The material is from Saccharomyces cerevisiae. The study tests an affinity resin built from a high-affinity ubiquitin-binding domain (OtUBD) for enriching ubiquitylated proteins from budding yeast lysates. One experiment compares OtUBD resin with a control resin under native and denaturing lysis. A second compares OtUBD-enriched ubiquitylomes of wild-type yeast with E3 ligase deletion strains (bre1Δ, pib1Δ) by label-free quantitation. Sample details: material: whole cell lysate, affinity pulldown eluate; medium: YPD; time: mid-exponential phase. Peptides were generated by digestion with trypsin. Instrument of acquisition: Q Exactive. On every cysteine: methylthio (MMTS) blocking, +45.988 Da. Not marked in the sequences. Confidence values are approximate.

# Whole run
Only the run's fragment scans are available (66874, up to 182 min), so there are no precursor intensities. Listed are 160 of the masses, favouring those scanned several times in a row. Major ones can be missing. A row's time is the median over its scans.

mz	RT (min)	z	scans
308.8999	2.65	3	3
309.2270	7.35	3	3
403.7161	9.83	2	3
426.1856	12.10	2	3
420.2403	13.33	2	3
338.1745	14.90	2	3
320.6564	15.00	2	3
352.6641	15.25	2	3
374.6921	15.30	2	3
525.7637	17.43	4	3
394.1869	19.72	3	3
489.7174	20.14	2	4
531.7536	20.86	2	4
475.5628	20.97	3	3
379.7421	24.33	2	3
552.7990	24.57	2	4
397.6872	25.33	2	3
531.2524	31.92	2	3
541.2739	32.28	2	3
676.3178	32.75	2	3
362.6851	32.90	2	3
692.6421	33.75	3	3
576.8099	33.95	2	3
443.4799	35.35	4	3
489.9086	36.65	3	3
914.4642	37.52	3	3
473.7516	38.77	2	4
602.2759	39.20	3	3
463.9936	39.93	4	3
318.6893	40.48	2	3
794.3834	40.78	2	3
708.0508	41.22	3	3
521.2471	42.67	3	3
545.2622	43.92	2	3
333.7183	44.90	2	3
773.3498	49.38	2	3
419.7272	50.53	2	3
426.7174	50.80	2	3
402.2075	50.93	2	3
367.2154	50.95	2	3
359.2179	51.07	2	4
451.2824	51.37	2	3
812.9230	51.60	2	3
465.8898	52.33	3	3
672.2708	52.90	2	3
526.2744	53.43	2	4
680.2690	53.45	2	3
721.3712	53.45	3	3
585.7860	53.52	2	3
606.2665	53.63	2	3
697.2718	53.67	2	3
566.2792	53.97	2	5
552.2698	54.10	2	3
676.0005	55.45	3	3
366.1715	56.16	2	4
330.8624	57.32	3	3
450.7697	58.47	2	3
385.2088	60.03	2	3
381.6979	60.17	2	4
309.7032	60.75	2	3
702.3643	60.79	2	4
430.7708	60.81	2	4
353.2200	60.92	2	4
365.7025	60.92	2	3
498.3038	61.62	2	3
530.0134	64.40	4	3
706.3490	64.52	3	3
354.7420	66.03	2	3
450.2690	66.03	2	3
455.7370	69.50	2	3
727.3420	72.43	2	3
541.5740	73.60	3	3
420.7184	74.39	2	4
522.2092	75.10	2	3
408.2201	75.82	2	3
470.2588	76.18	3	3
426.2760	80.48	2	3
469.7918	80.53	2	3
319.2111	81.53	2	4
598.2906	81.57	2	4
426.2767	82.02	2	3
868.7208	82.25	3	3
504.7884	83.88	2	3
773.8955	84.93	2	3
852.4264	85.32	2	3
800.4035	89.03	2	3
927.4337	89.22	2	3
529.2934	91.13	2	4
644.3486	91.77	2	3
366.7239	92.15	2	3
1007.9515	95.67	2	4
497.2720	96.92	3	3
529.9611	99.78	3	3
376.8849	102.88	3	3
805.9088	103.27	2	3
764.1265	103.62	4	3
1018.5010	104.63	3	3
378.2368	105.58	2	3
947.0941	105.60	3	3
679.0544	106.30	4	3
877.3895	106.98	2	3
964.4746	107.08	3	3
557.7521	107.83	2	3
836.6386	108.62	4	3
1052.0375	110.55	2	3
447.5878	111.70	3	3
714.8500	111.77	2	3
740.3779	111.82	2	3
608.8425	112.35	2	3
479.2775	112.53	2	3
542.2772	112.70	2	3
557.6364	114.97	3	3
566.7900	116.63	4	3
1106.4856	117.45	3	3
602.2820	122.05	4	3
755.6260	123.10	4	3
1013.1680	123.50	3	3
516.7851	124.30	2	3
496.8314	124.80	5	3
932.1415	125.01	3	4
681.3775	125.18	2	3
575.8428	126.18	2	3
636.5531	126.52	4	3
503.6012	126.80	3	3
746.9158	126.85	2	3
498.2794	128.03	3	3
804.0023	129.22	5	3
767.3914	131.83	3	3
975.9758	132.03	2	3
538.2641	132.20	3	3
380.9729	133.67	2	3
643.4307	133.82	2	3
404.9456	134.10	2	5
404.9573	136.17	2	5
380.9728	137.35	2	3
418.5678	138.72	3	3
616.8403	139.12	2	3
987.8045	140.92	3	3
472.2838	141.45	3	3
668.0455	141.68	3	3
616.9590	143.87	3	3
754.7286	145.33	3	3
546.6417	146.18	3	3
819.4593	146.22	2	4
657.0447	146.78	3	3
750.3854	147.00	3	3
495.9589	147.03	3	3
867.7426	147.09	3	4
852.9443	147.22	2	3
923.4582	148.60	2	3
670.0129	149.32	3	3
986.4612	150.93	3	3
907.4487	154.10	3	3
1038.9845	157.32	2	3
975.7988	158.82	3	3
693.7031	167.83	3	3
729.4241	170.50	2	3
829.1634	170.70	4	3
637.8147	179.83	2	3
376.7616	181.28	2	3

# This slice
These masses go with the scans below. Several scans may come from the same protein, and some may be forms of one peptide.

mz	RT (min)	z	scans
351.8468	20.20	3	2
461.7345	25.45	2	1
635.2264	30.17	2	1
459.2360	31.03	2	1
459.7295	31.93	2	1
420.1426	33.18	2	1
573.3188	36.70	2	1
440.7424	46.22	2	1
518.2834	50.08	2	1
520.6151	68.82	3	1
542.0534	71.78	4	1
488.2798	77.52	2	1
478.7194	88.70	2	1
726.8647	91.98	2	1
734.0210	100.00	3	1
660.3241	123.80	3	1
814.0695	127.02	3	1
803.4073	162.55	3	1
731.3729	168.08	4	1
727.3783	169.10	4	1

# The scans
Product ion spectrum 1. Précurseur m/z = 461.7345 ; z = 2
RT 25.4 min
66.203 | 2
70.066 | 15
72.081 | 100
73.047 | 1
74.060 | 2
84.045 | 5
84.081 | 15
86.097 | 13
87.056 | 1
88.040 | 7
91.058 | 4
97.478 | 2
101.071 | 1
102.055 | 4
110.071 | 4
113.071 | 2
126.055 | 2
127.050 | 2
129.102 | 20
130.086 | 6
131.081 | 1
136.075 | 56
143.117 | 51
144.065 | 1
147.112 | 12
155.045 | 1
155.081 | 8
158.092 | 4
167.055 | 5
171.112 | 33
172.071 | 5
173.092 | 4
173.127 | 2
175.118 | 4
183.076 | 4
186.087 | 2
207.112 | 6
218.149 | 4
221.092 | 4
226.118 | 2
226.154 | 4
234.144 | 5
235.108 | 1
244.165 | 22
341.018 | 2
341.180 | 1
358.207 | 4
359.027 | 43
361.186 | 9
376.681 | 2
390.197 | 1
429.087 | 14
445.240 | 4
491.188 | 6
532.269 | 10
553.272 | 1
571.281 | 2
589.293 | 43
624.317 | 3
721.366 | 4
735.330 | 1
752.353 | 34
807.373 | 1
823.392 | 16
Best candidate: VAYGSSNPK 99%
Source protein: Acetyl-CoA carboxylase (ACC1, Q00955)
Assignments: y_1 at 147.112, y_2 at 244.165, y_3 at 358.207, y_4 at 445.240, y_5 at 532.269, y_6 at 589.293, y_7 at 752.353, y_7++ at 376.681, y_8 at 823.392, b_2 at 171.112, y_1-H2O at 129.102, y_1-NH3 at 130.086, y_2-H2O at 226.154, y_3-NH3 at 341.180, y_6-H2O at 571.281, y_7-NH3 at 735.330, a_2 at 143.117, int. AY-CO at 207.112, int. YG at 221.092, int. AY at 235.108, Imm-P at 70.066, Imm-V at 72.081, Imm-K-NH3 at 84.081, Imm-N at 87.056, Imm-Y at 136.075

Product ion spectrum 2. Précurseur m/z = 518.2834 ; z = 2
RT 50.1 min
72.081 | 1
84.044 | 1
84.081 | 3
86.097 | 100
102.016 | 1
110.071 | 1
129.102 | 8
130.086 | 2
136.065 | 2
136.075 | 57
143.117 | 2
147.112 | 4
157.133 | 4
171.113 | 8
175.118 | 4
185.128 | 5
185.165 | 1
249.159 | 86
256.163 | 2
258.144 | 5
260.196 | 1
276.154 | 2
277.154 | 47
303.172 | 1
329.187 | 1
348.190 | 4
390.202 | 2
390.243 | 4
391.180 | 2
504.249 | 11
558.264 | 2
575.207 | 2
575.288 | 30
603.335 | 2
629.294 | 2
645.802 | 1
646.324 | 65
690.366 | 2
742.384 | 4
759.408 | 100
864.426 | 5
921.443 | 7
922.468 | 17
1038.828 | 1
Best candidate: IYLAANSGAR 99%
Source protein: Acetyl-CoA carboxylase (ACC1, Q00955)
Assignments: y_1 at 175.118, y_3 at 303.172, y_5 at 504.249, y_6 at 575.288, y_7 at 646.324, y_8 at 759.408, y_9 at 922.468, b_2 at 277.154, b_3 at 390.243, y_6-NH3 at 558.264, y_7-NH3 at 629.294, y_8-NH3 at 742.384, a_2 at 249.159, int. LA-CO at 157.133, int. LA at 185.128, int. LAA at 256.163, int. YLA at 348.190, Imm-L/I at 86.097, Imm-Y at 136.075

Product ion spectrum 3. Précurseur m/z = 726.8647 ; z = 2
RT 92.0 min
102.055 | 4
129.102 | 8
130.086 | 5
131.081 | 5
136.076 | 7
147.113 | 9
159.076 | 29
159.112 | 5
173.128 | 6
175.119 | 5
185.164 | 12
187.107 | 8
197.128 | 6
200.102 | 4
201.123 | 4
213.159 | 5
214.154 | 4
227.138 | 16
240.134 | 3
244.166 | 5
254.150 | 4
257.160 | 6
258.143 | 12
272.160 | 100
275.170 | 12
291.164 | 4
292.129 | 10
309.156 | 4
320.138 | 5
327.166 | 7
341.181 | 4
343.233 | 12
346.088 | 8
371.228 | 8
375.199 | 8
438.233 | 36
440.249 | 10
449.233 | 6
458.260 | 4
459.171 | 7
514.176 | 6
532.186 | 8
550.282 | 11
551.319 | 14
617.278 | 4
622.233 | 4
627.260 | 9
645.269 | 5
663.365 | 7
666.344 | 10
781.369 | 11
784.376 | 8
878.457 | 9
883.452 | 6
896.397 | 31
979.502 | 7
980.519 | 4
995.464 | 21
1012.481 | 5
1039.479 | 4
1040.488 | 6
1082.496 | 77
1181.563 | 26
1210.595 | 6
Best candidate: TGLVSVDDDIYQK 99%
Source protein: Acetyl-CoA carboxylase (ACC1, Q00955)
Assignments: y_1 at 147.113, y_2 at 275.170, y_3 at 438.233, y_4 at 551.319, y_5 at 666.344, y_6 at 781.369, y_7 at 896.397, y_8 at 995.464, y_9 at 1082.496, y_10 at 1181.563, b_2 at 159.076, b_3 at 272.160, b_4 at 371.228, b_5 at 458.260, y_1-H2O at 129.102, y_1-NH3 at 130.086, y_2-H2O at 257.160, y_2-NH3 at 258.143, b_3-H2O at 254.150, b_5-H2O at 440.249, a_2 at 131.081, a_3 at 244.166, a_4 at 343.233, int. VS-CO at 159.112, int. LV-CO at 185.164, int. VS at 187.107, int. LV at 213.159, int. YQ at 292.129, int. DDD at 346.088, int. DDDI at 459.171, Imm-Y at 136.076

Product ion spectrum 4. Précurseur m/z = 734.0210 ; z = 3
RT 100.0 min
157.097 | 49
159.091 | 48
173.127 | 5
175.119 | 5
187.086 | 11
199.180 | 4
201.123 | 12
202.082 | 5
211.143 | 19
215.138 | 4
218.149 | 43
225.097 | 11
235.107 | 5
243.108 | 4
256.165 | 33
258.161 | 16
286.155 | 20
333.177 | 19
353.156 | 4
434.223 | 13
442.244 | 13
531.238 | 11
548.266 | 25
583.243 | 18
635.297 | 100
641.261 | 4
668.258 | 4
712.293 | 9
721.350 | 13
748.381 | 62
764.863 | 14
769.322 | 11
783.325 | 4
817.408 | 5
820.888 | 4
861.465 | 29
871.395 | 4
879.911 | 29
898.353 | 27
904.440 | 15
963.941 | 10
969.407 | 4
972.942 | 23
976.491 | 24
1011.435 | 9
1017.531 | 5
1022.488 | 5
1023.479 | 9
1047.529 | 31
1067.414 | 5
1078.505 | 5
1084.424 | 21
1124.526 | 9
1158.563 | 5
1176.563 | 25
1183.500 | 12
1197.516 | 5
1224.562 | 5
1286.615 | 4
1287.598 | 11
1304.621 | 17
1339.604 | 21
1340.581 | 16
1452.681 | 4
Best candidate: GVVWTESHQEADLLSNTDAK 99%
Source protein: Probable metalloprotease ARX1 (ARX1, Q03862)
Assignments: y_2 at 218.149, y_3 at 333.177, y_4 at 434.223, y_5 at 548.266, y_6 at 635.297, y_7 at 748.381, y_8 at 861.465, y_9 at 976.491, y_10 at 1047.529, y_11 at 1176.563, y_12 at 1304.621, y_13++ at 721.350, y_14++ at 764.863, y_16++ at 879.911, y_17++ at 972.942, y_18++ at 1022.488, b_2 at 157.097, b_3 at 256.165, b_4 at 442.244, b_11 at 1224.562, b_13 at 1452.681, y_2-NH3 at 201.123, y_5-NH3 at 531.238, y_11-H2O at 1158.563, y_12-H2O at 1286.615, y_12-NH3 at 1287.598, y_16-NH3++ at 871.395, y_17-H2O++ at 963.941, int. SN at 202.082, int. SH at 225.097, int. VW-CO at 258.161, int. VW at 286.155, int. SHQ at 353.156, Imm-W at 159.091

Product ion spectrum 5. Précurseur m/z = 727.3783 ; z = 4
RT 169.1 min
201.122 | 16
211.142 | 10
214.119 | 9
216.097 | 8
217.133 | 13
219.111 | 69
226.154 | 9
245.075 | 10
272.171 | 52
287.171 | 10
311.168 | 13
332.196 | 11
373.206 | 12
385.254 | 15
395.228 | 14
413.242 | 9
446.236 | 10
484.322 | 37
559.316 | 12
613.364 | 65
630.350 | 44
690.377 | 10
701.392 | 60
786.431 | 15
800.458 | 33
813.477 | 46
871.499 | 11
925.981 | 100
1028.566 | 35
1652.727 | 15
Best candidate: EGILMAVDHLDDVDEILSQSLEVIPR 90%
Source protein: Acetyl-CoA carboxylase (ACC1, Q00955)
Assignments: y_2 at 272.171, y_3 at 385.254, y_4 at 484.322, y_5 at 613.364, y_7 at 813.477, y_9 at 1028.566, b_4 at 413.242, b_15 at 1652.727, b_4-H2O at 395.228

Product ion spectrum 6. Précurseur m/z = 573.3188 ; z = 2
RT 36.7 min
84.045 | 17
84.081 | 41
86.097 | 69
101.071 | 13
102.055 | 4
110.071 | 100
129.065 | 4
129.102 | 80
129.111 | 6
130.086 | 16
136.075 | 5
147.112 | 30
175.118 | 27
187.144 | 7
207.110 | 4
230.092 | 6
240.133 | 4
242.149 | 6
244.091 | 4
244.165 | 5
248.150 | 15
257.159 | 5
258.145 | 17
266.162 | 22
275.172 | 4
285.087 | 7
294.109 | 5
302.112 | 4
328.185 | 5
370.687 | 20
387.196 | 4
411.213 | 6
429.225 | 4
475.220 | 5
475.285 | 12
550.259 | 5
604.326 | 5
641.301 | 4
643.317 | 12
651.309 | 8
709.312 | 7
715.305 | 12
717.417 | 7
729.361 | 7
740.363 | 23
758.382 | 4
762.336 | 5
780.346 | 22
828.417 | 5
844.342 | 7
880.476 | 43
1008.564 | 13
Best candidate: HKYIESLQK 99%
Source protein: Acetyl-CoA carboxylase (ACC1, Q00955)
Assignments: y_1 at 147.112, y_2 at 275.172, y_4 at 475.285, y_5 at 604.326, y_6 at 717.417, y_7 at 880.476, y_8 at 1008.564, b_2 at 266.162, b_3 at 429.225, b_6 at 758.382, y_1-H2O at 129.102, y_1-NH3 at 130.086, y_2-H2O at 257.159, y_2-NH3 at 258.145, b_2-H2O at 248.150, b_3-H2O at 411.213, b_6-H2O at 740.363, b_6-H2O++ at 370.687, int. LQ at 242.149, Imm-E-H2O at 84.045, Imm-K-NH3 at 84.081, Imm-L/I at 86.097, Imm-Q at 101.071, Imm-E at 102.055, Imm-H at 110.071, Imm-Y at 136.075

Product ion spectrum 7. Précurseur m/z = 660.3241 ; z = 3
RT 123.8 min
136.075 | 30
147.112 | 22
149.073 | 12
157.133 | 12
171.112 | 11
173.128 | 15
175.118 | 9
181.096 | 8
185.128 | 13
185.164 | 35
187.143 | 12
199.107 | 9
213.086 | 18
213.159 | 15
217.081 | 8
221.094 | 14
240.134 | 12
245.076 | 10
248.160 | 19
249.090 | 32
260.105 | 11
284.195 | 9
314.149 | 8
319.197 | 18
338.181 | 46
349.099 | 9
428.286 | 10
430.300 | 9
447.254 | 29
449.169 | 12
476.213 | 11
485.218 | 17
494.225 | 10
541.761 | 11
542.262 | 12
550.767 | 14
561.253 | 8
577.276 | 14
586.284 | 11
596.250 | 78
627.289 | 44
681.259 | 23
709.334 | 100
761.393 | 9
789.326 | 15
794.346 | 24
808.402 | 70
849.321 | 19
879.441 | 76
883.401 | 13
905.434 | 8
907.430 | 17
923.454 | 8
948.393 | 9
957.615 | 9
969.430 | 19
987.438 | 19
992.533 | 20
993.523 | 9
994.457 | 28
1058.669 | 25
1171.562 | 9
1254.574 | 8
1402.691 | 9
Best candidate: M(+15.99)TAEKPDPTLAVICGAATK 99%
Source protein: Acetyl-CoA carboxylase (ACC1, Q00955)
Assignments: y_1 at 147.112, y_2 at 248.160, y_3 at 319.197, y_5 at 447.254, y_6 at 596.250, y_7 at 709.334, y_8 at 808.402, y_9 at 879.441, y_10 at 992.533, y_14 at 1402.691, b_2 at 249.090, b_4 at 449.169, b_9 at 987.438, b_9++ at 494.225, b_10++ at 550.767, b_11 at 1171.562, b_11++ at 586.284, b_9-H2O at 969.430, b_9-H2O++ at 485.218, b_10-H2O++ at 541.761, a_2 at 221.094, int. LA-CO at 157.133, int. AV at 171.112, int. PT-H2O at 181.096, int. LA at 185.128, int. VI-CO at 185.164, int. PT at 199.107, int. PD at 213.086, int. VI at 213.159, int. LAV at 284.195, int. CGAA at 349.099, b_10-H2O++ iso1 at 542.262

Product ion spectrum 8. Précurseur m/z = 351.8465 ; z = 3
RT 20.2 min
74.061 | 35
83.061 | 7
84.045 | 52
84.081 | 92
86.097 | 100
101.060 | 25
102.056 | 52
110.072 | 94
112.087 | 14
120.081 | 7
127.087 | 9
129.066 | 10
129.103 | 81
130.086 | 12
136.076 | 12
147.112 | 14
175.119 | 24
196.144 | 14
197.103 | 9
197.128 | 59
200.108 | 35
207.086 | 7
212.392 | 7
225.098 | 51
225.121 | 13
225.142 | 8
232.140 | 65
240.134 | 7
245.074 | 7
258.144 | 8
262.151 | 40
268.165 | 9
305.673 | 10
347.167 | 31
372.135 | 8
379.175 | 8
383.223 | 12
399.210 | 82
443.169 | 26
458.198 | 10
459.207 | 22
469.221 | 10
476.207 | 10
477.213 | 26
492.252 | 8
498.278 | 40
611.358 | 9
Best candidate: SHM(+15.99)ALVHSR 99%
Source protein: Glutamate synthase [NADH] (GLT1, Q12680)
Assignments: y_1 at 175.119, y_2 at 262.151, y_3 at 399.210, y_3++ at 200.108, y_4 at 498.278, y_5 at 611.358, b_2 at 225.098, b_3 at 372.135, b_4 at 443.169, b_2-H2O at 207.086, b_4-CH4SO at 379.175, a_2 at 197.103, int. HM(+15.99)AL at 469.221, Imm-L/I at 86.097, Imm-H at 110.072, Imm-R-NH3 at 112.087

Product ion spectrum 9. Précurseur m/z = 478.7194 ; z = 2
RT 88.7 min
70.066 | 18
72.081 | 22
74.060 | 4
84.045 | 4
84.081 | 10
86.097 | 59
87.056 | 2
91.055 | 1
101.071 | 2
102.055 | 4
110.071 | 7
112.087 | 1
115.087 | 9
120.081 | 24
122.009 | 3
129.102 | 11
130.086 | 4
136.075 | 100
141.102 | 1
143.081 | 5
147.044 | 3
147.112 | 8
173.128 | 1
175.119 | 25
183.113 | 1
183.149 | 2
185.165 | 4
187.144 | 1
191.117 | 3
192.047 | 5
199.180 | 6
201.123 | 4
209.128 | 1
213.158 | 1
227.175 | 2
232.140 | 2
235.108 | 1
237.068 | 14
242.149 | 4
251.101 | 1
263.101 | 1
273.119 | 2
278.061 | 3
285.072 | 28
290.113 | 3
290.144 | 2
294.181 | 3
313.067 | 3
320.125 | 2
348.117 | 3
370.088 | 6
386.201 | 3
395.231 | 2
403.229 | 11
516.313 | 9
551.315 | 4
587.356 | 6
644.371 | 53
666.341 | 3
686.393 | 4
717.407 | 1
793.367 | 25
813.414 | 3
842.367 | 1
Best candidate: YCGAILDR 99%
Source protein: Glutamate synthase [NADH] (GLT1, Q12680)
Assignments: y_1 at 175.119, y_2 at 290.144, y_3 at 403.229, y_4 at 516.313, y_5 at 587.356, y_5++ at 294.181, y_6 at 644.371, y_7 at 793.367, b_2 at 313.067, b_3 at 370.088, y_2-NH3 at 273.119, y_3-NH3 at 386.201, a_2 at 285.072, int. IL-CO at 199.180, int. IL at 227.175, int. GAI at 242.149, int. CGA at 278.061, Imm-L/I at 86.097, Imm-R-NH3 at 112.087, Imm-Y at 136.075

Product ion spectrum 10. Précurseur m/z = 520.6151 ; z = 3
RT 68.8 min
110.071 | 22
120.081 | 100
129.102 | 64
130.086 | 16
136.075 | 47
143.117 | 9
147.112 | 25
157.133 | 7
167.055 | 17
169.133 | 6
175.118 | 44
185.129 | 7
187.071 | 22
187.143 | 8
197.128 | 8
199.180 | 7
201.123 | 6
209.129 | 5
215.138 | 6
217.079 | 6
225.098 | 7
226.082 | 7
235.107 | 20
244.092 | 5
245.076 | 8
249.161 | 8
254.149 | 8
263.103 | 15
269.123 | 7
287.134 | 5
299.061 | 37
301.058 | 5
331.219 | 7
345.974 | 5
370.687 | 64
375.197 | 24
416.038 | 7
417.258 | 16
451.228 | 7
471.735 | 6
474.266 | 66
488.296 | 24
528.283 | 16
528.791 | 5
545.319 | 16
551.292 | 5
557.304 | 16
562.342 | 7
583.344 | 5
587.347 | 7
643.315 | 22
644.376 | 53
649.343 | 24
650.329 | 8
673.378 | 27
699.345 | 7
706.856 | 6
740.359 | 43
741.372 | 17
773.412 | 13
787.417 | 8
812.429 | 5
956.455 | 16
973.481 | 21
Best candidate: RFLAGQNEGIVAER 99%
Source protein: Probable metalloprotease ARX1 (ARX1, Q03862)
Assignments: y_1 at 175.118, y_3 at 375.197, y_4 at 474.266, y_5 at 587.347, y_6 at 644.376, y_7 at 773.412, b_3 at 417.258, b_4 at 488.296, b_5 at 545.319, b_6 at 673.378, b_7 at 787.417, b_9 at 973.481, y_2-NH3 at 287.134, b_9-NH3 at 956.455, int. LA-CO at 157.133, int. LA at 185.129, int. EG at 187.071, int. NE-H2O at 226.082, int. NE at 244.092, Imm-F at 120.081

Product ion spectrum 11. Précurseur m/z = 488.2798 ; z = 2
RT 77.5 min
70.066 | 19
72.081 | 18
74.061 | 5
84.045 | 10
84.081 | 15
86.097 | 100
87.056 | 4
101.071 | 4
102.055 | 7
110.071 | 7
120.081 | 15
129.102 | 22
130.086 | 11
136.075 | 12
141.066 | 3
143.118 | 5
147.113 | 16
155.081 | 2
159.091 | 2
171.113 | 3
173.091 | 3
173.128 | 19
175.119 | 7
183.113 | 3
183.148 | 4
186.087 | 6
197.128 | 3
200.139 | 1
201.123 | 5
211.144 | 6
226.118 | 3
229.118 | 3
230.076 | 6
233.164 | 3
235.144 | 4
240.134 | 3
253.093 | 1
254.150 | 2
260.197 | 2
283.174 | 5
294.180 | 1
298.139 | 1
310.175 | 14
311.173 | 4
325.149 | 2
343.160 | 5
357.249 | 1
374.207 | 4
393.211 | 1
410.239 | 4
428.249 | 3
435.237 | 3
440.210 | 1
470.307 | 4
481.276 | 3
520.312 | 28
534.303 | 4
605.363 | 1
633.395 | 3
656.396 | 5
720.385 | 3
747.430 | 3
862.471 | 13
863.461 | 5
Best candidate: LN(+0.98)NIPIYK 98%
Source protein: Methionine aminopeptidase 1 (MAP1, Q01662)
Assignments: y_1 at 147.113, y_2 at 310.175, y_4 at 520.312, y_5 at 633.395, y_7 at 862.471, b_2 at 229.118, b_3 at 343.160, y_1-H2O at 129.102, y_1-NH3 at 130.086, b_3-H2O at 325.149, a_2 at 201.123, int. IP-CO at 183.148, int. IP at 211.144, int. N(+0.98)N at 230.076, int. PIY at 374.207, int. N(+0.98)NIP at 440.210, Imm-P at 70.066, Imm-K-NH3 at 84.081, Imm-L/I at 86.097, Imm-N at 87.056, Imm-Y at 136.075

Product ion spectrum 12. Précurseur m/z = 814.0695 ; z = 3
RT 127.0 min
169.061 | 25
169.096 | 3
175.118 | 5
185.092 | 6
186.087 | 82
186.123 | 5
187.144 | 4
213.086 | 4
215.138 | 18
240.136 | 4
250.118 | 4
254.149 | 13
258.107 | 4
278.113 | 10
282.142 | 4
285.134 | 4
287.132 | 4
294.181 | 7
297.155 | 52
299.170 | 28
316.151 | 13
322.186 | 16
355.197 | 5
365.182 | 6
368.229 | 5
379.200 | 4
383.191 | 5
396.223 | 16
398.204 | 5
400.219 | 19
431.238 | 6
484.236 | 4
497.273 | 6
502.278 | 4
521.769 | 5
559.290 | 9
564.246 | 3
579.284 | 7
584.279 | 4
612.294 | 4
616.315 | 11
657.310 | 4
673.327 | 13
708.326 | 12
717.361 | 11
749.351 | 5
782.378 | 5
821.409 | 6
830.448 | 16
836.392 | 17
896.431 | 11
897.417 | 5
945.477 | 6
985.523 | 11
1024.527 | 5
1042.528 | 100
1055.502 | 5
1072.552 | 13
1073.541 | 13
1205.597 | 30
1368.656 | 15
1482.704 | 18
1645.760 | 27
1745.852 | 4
Best candidate: GQLTPAQVYNYYPDLTNAHFK 99%
Source protein: Glutamate synthase [NADH] (GLT1, Q12680)
Assignments: y_2 at 294.181, y_3 at 431.238, y_4 at 502.278, y_5 at 616.315, y_6 at 717.361, y_7 at 830.448, y_8 at 945.477, y_9 at 1042.528, y_9++ at 521.769, y_10 at 1205.597, y_11 at 1368.656, y_12 at 1482.704, y_13 at 1645.760, b_2 at 186.087, b_3 at 299.170, b_4 at 400.219, b_5 at 497.273, b_10 at 1072.552, y_9-H2O at 1024.527, b_2-NH3 at 169.061, b_3-NH3 at 282.142, b_4-NH3 at 383.191, b_10-NH3 at 1055.502, int. PA at 169.096, int. PD-CO at 185.092, int. LT-CO at 187.144, int. PD at 213.086, int. LT at 215.138, int. YN-CO at 250.118, int. YN at 278.113, int. HF at 285.134, int. TNA at 287.132, int. PAQ at 297.155, int. PAQV at 396.223, int. TPAQ at 398.204, int. PAQVY at 559.290, int. PDLTNA at 612.294, int. PAQVYN at 673.327

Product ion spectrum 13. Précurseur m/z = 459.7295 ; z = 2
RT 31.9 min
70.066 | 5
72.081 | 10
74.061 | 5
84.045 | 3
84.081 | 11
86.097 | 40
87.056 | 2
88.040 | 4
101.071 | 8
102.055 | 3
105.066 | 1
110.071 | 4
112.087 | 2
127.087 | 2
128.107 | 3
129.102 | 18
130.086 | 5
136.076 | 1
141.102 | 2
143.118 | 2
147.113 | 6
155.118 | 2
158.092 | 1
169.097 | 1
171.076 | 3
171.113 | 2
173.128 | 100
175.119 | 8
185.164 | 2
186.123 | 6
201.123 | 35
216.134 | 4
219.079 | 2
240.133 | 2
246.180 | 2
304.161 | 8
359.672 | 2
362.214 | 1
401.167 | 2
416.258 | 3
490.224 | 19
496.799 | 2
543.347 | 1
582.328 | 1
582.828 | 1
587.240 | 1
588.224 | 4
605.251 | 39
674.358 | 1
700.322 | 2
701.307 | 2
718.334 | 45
Best candidate: TVIN(+0.98)GEER 99%
Source protein: Acetyl-CoA carboxylase (ACC1, Q00955)
Assignments: y_1 at 175.119, y_2 at 304.161, y_4 at 490.224, y_5 at 605.251, y_6 at 718.334, y_6++ at 359.672, b_2 at 201.123, y_1-NH3 at 158.092, y_5-H2O at 587.240, y_5-NH3 at 588.224, y_6-H2O at 700.322, y_6-NH3 at 701.307, a_1 at 74.061, a_2 at 173.128, Imm-V at 72.081, Imm-E-H2O at 84.045, Imm-L/I at 86.097, Imm-E at 102.055, Imm-R-NH3 at 112.087

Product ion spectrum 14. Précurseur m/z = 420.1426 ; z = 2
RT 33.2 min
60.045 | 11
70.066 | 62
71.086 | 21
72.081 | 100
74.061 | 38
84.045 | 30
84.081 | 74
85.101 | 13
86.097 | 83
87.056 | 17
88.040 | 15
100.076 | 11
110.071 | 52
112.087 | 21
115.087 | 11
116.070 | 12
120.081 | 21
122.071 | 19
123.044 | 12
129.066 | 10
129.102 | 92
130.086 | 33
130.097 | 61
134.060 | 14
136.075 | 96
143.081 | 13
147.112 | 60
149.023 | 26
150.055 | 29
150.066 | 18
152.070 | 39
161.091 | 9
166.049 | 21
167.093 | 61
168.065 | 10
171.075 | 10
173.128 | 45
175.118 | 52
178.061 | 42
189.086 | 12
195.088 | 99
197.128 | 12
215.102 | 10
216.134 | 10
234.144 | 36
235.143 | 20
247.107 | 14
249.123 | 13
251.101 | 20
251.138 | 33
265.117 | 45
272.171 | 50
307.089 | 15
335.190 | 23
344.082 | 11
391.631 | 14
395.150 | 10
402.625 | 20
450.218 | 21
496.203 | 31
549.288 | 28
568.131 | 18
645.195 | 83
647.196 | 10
Best candidate: GHCTACR 99%
Source protein: Acetyl-CoA carboxylase (ACC1, Q00955)
Assignments: y_1 at 175.118, y_3 at 395.150, y_4 at 496.203, y_5 at 645.195, y_6++ at 391.631, b_2 at 195.088, b_3 at 344.082, y_2-NH3 at 307.089, a_2 at 167.093, Imm-T at 74.061, Imm-H at 110.071, Imm-R-NH3 at 112.087

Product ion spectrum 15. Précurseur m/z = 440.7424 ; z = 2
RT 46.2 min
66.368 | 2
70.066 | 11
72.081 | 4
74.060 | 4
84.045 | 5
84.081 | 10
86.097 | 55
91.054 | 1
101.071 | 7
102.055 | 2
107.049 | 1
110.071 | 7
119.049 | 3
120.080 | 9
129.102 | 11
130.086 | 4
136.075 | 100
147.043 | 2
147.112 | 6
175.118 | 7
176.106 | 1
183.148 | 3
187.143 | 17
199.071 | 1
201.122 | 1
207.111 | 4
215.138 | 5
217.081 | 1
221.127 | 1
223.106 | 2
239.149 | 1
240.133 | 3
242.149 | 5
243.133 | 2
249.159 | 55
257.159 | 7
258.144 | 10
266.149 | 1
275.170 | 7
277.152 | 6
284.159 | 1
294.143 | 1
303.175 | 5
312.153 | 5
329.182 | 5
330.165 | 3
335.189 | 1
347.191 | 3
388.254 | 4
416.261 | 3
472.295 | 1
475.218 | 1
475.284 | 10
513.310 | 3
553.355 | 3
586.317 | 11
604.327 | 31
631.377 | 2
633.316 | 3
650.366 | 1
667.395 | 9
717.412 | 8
Relative to scan 6, the neutral mass is about 265.15 Da lighter. The peaks in common include that scan's y_1, y_2, y_4, y_5 and y_6.
Best candidate: YIESLQK 99%
Source protein: Acetyl-CoA carboxylase (ACC1, Q00955)
Assignments: y_1 at 147.112, y_2 at 275.170, y_3 at 388.254, y_4 at 475.284, y_5 at 604.327, y_6 at 717.412, b_2 at 277.152, y_1-H2O at 129.102, y_1-NH3 at 130.086, y_2-H2O at 257.159, y_2-NH3 at 258.144, y_5-H2O at 586.317, b_4-H2O at 475.218, a_2 at 249.159, int. ES-H2O at 199.071, int. SL at 201.122, int. IE-CO at 215.138, int. ES at 217.081, int. LQ at 242.149, int. IE at 243.133, int. IES-H2O at 312.153, int. SLQ at 329.182, int. IES at 330.165, Imm-E-H2O at 84.045, Imm-K-NH3 at 84.081, Imm-L/I at 86.097, Imm-Q at 101.071, Imm-E at 102.055, Imm-Y at 136.075

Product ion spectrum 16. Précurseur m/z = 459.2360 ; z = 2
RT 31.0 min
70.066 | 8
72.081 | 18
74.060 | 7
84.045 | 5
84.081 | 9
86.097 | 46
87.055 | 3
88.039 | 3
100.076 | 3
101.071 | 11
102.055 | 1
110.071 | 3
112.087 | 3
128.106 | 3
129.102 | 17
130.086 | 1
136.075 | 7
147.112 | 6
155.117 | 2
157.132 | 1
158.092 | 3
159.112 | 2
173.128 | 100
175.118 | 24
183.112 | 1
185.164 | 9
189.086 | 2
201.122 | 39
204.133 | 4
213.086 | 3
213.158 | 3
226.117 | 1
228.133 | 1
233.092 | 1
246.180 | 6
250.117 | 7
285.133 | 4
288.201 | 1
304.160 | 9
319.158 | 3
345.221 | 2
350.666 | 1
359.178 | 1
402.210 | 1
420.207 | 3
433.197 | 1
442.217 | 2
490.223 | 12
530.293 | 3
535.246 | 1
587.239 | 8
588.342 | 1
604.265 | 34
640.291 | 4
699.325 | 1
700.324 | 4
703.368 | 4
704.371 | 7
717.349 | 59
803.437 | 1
Compared with scan 13, this peptide measures about 0.99 Da lighter. Recurring here: scan 13's b_2, y_1, y_2 and y_4. Moved by the same mass, divided by the ion's charge: that scan's y_5 to 604.265, y_6 to 717.349, y_6++ to 359.178.
Best candidate: TVINGEER 99%
Source protein: Acetyl-CoA carboxylase (ACC1, Q00955)
Assignments: y_1 at 175.118, y_2 at 304.160, y_4 at 490.223, y_5 at 604.265, y_6 at 717.349, y_6++ at 359.178, b_2 at 201.122, y_1-NH3 at 158.092, y_5-NH3 at 587.239, y_6-NH3 at 700.324, y_6-NH3++ at 350.666, b_2-H2O at 183.112, a_1 at 74.060, a_2 at 173.128, int. VI-CO at 185.164, int. VI at 213.158, int. IN at 228.133, Imm-V at 72.081, Imm-E-H2O at 84.045, Imm-L/I at 86.097, Imm-N at 87.055, Imm-E at 102.055, Imm-R-NH3 at 112.087

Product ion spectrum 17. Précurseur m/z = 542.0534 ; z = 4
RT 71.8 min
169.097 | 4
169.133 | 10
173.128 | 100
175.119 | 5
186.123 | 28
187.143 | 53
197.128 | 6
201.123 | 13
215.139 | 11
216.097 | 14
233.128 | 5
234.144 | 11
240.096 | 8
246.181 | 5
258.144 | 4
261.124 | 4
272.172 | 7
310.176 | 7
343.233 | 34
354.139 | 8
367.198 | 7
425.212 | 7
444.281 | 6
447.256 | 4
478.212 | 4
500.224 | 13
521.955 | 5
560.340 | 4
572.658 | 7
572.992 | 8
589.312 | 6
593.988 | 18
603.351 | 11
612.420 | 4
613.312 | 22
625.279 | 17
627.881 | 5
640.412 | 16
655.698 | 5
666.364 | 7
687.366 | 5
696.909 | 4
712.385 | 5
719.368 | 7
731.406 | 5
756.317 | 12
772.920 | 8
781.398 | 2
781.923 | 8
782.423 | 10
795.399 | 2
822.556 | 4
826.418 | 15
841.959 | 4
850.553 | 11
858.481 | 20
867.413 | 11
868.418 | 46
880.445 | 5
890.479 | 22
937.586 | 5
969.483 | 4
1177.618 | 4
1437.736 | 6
Best candidate: SLGKPGSM(+15.99)HLRPIATPYPVK 90%
Source protein: Acetyl-CoA carboxylase (ACC1, Q00955)
Assignments: y_2 at 246.181, y_3 at 343.233, y_5 at 603.351, y_11++ at 627.881, y_15++ at 841.959, y_16++ at 890.479, y_16+++ at 593.988, y_18+++ at 655.698, b_2 at 201.123, b_3 at 258.144, b_14++ at 731.406, b_15++ at 781.923, y_6-NH3 at 687.366, y_16-CH4SO++ at 858.481, b_15-H2O++ at 772.920, a_2 at 173.128, b_15++ iso1 at 782.423

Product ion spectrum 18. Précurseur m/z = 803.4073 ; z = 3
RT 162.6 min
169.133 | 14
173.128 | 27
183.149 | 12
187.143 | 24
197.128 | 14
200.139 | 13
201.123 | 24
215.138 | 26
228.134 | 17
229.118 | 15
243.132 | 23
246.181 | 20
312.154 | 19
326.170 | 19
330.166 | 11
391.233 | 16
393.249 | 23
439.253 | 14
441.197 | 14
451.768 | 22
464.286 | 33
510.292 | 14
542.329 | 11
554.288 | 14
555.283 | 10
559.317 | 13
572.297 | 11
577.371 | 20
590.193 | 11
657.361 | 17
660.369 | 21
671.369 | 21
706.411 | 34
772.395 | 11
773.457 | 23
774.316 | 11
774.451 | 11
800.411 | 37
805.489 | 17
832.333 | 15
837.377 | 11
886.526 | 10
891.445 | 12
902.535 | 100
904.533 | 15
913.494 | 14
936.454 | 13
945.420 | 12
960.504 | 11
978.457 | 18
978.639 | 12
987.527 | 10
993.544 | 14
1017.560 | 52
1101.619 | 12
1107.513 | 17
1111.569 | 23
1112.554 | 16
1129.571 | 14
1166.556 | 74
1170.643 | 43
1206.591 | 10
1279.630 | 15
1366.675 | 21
Best candidate: INKDTVELESLCDPVEIAFVK 99%
Source protein: Glutamate synthase [NADH] (GLT1, Q12680)
Assignments: y_2 at 246.181, y_3 at 393.249, y_3++ at 197.128, y_4 at 464.286, y_5 at 577.371, y_6 at 706.411, y_7 at 805.489, y_8 at 902.535, y_8++ at 451.768, y_9 at 1017.560, y_10 at 1166.556, y_11 at 1279.630, y_12 at 1366.675, b_2 at 228.134, b_5 at 572.297, b_6 at 671.369, b_7 at 800.411, b_8 at 913.494, b_10 at 1129.571, b_5-H2O at 554.288, b_5-NH3 at 555.283, b_10-H2O at 1111.569, b_10-NH3 at 1112.554, a_2 at 200.139, int. TV-CO at 173.128, int. TV at 201.123, int. EL-CO at 215.138, int. VE at 229.118, int. EL at 243.132, int. DPV at 312.154, int. PVE at 326.170, int. TVE at 330.166, int. PVEI at 439.253, int. DPVE at 441.197, int. PVEIA at 510.292, int. PVEIAF at 657.361

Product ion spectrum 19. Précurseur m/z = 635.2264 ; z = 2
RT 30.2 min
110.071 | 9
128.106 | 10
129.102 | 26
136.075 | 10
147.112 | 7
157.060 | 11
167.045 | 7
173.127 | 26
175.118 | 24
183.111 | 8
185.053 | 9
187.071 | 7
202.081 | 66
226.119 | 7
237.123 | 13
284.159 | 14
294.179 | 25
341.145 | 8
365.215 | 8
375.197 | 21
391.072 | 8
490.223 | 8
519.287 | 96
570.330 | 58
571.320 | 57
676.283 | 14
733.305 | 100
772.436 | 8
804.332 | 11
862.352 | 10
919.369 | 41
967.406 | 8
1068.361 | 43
Best candidate: SNCGEGGEDAER 99%
Source protein: Glutamate synthase [NADH] (GLT1, Q12680)
Assignments: y_1 at 175.118, y_3 at 375.197, y_4 at 490.223, y_6 at 676.283, y_7 at 733.305, y_8 at 862.352, y_9 at 919.369, y_10 at 1068.361, b_2 at 202.081, b_2-NH3 at 185.053, b_4-NH3 at 391.072, int. GE at 187.071

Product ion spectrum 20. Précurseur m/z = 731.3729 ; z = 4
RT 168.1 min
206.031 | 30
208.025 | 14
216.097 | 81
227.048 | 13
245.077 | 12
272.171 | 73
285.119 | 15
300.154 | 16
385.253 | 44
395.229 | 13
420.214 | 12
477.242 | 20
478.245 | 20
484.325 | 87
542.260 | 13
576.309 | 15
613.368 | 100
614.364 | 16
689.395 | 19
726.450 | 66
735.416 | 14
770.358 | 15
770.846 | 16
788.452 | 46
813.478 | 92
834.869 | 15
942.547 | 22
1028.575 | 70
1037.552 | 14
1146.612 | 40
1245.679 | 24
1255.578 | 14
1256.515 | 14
Compared with scan 5, this peptide measures about 15.98 Da heavier. Shared peaks include that scan's y_2, y_3, y_4, y_5, y_7 and y_9.
Best candidate: EGILM(+15.99)AVDHLDDVDEILSQSLEVIPR 90%
Source protein: Acetyl-CoA carboxylase (ACC1, Q00955)
Assignments: y_2 at 272.171, y_3 at 385.253, y_4 at 484.325, y_5 at 613.368, y_6 at 726.450, y_7 at 813.478, y_9 at 1028.575, y_20++ at 1146.612, b_3 at 300.154, b_14++ at 770.358, b_15++ at 834.869, b_4-H2O at 395.229, b_5-H2O at 542.260, int. SQ at 216.097, int. DE at 245.077

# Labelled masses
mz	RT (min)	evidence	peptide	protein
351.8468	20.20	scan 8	SHM(+15.99)ALVHSR	GLT1
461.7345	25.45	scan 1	VAYGSSNPK	ACC1
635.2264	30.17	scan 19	SNCGEGGEDAER	GLT1
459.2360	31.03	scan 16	TVINGEER	ACC1
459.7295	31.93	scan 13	TVIN(+0.98)GEER	ACC1
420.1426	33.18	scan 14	GHCTACR	ACC1
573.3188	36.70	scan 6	HKYIESLQK	ACC1
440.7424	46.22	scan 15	YIESLQK	ACC1
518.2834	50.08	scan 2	IYLAANSGAR	ACC1
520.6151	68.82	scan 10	RFLAGQNEGIVAER	ARX1
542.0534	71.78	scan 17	SLGKPGSM(+15.99)HLRPIATPYPVK	ACC1
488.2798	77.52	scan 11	LN(+0.98)NIPIYK	MAP1
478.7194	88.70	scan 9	YCGAILDR	GLT1
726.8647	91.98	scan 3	TGLVSVDDDIYQK	ACC1
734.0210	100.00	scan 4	GVVWTESHQEADLLSNTDAK	ARX1
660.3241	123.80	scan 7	M(+15.99)TAEKPDPTLAVICGAATK	ACC1
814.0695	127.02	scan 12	GQLTPAQVYNYYPDLTNAHFK	GLT1
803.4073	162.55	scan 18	INKDTVELESLCDPVEIAFVK	GLT1
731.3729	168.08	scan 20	EGILM(+15.99)AVDHLDDVDEILSQSLEVIPR	ACC1
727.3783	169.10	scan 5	EGILMAVDHLDDVDEILSQSLEVIPR	ACC1

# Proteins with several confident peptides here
- Scans 1, 2, 3, 5, 6, 7, 13, 14, 15, 16, 17 and 20: 10 peptides of Acetyl-CoA carboxylase (ACC1, Q00955). These scans cover residues 217-229, 452-458, 570-588, 598-606, 1055-1063, 1174-1199, 1471-1490, 1619-1628 and 1680-1687 of its 2233 residues.
- Scans 4 and 10: 2 peptides of Probable metalloprotease ARX1 (ARX1, Q03862). These scans cover residues 249-262 and 266-285 of its 593 residues.
- Scans 8, 9, 12, 18 and 19: 5 peptides of Glutamate synthase [NADH] (GLT1, Q12680). These scans cover residues 241-270, 399-406, 965-976 and 1493-1513 of its 2145 residues.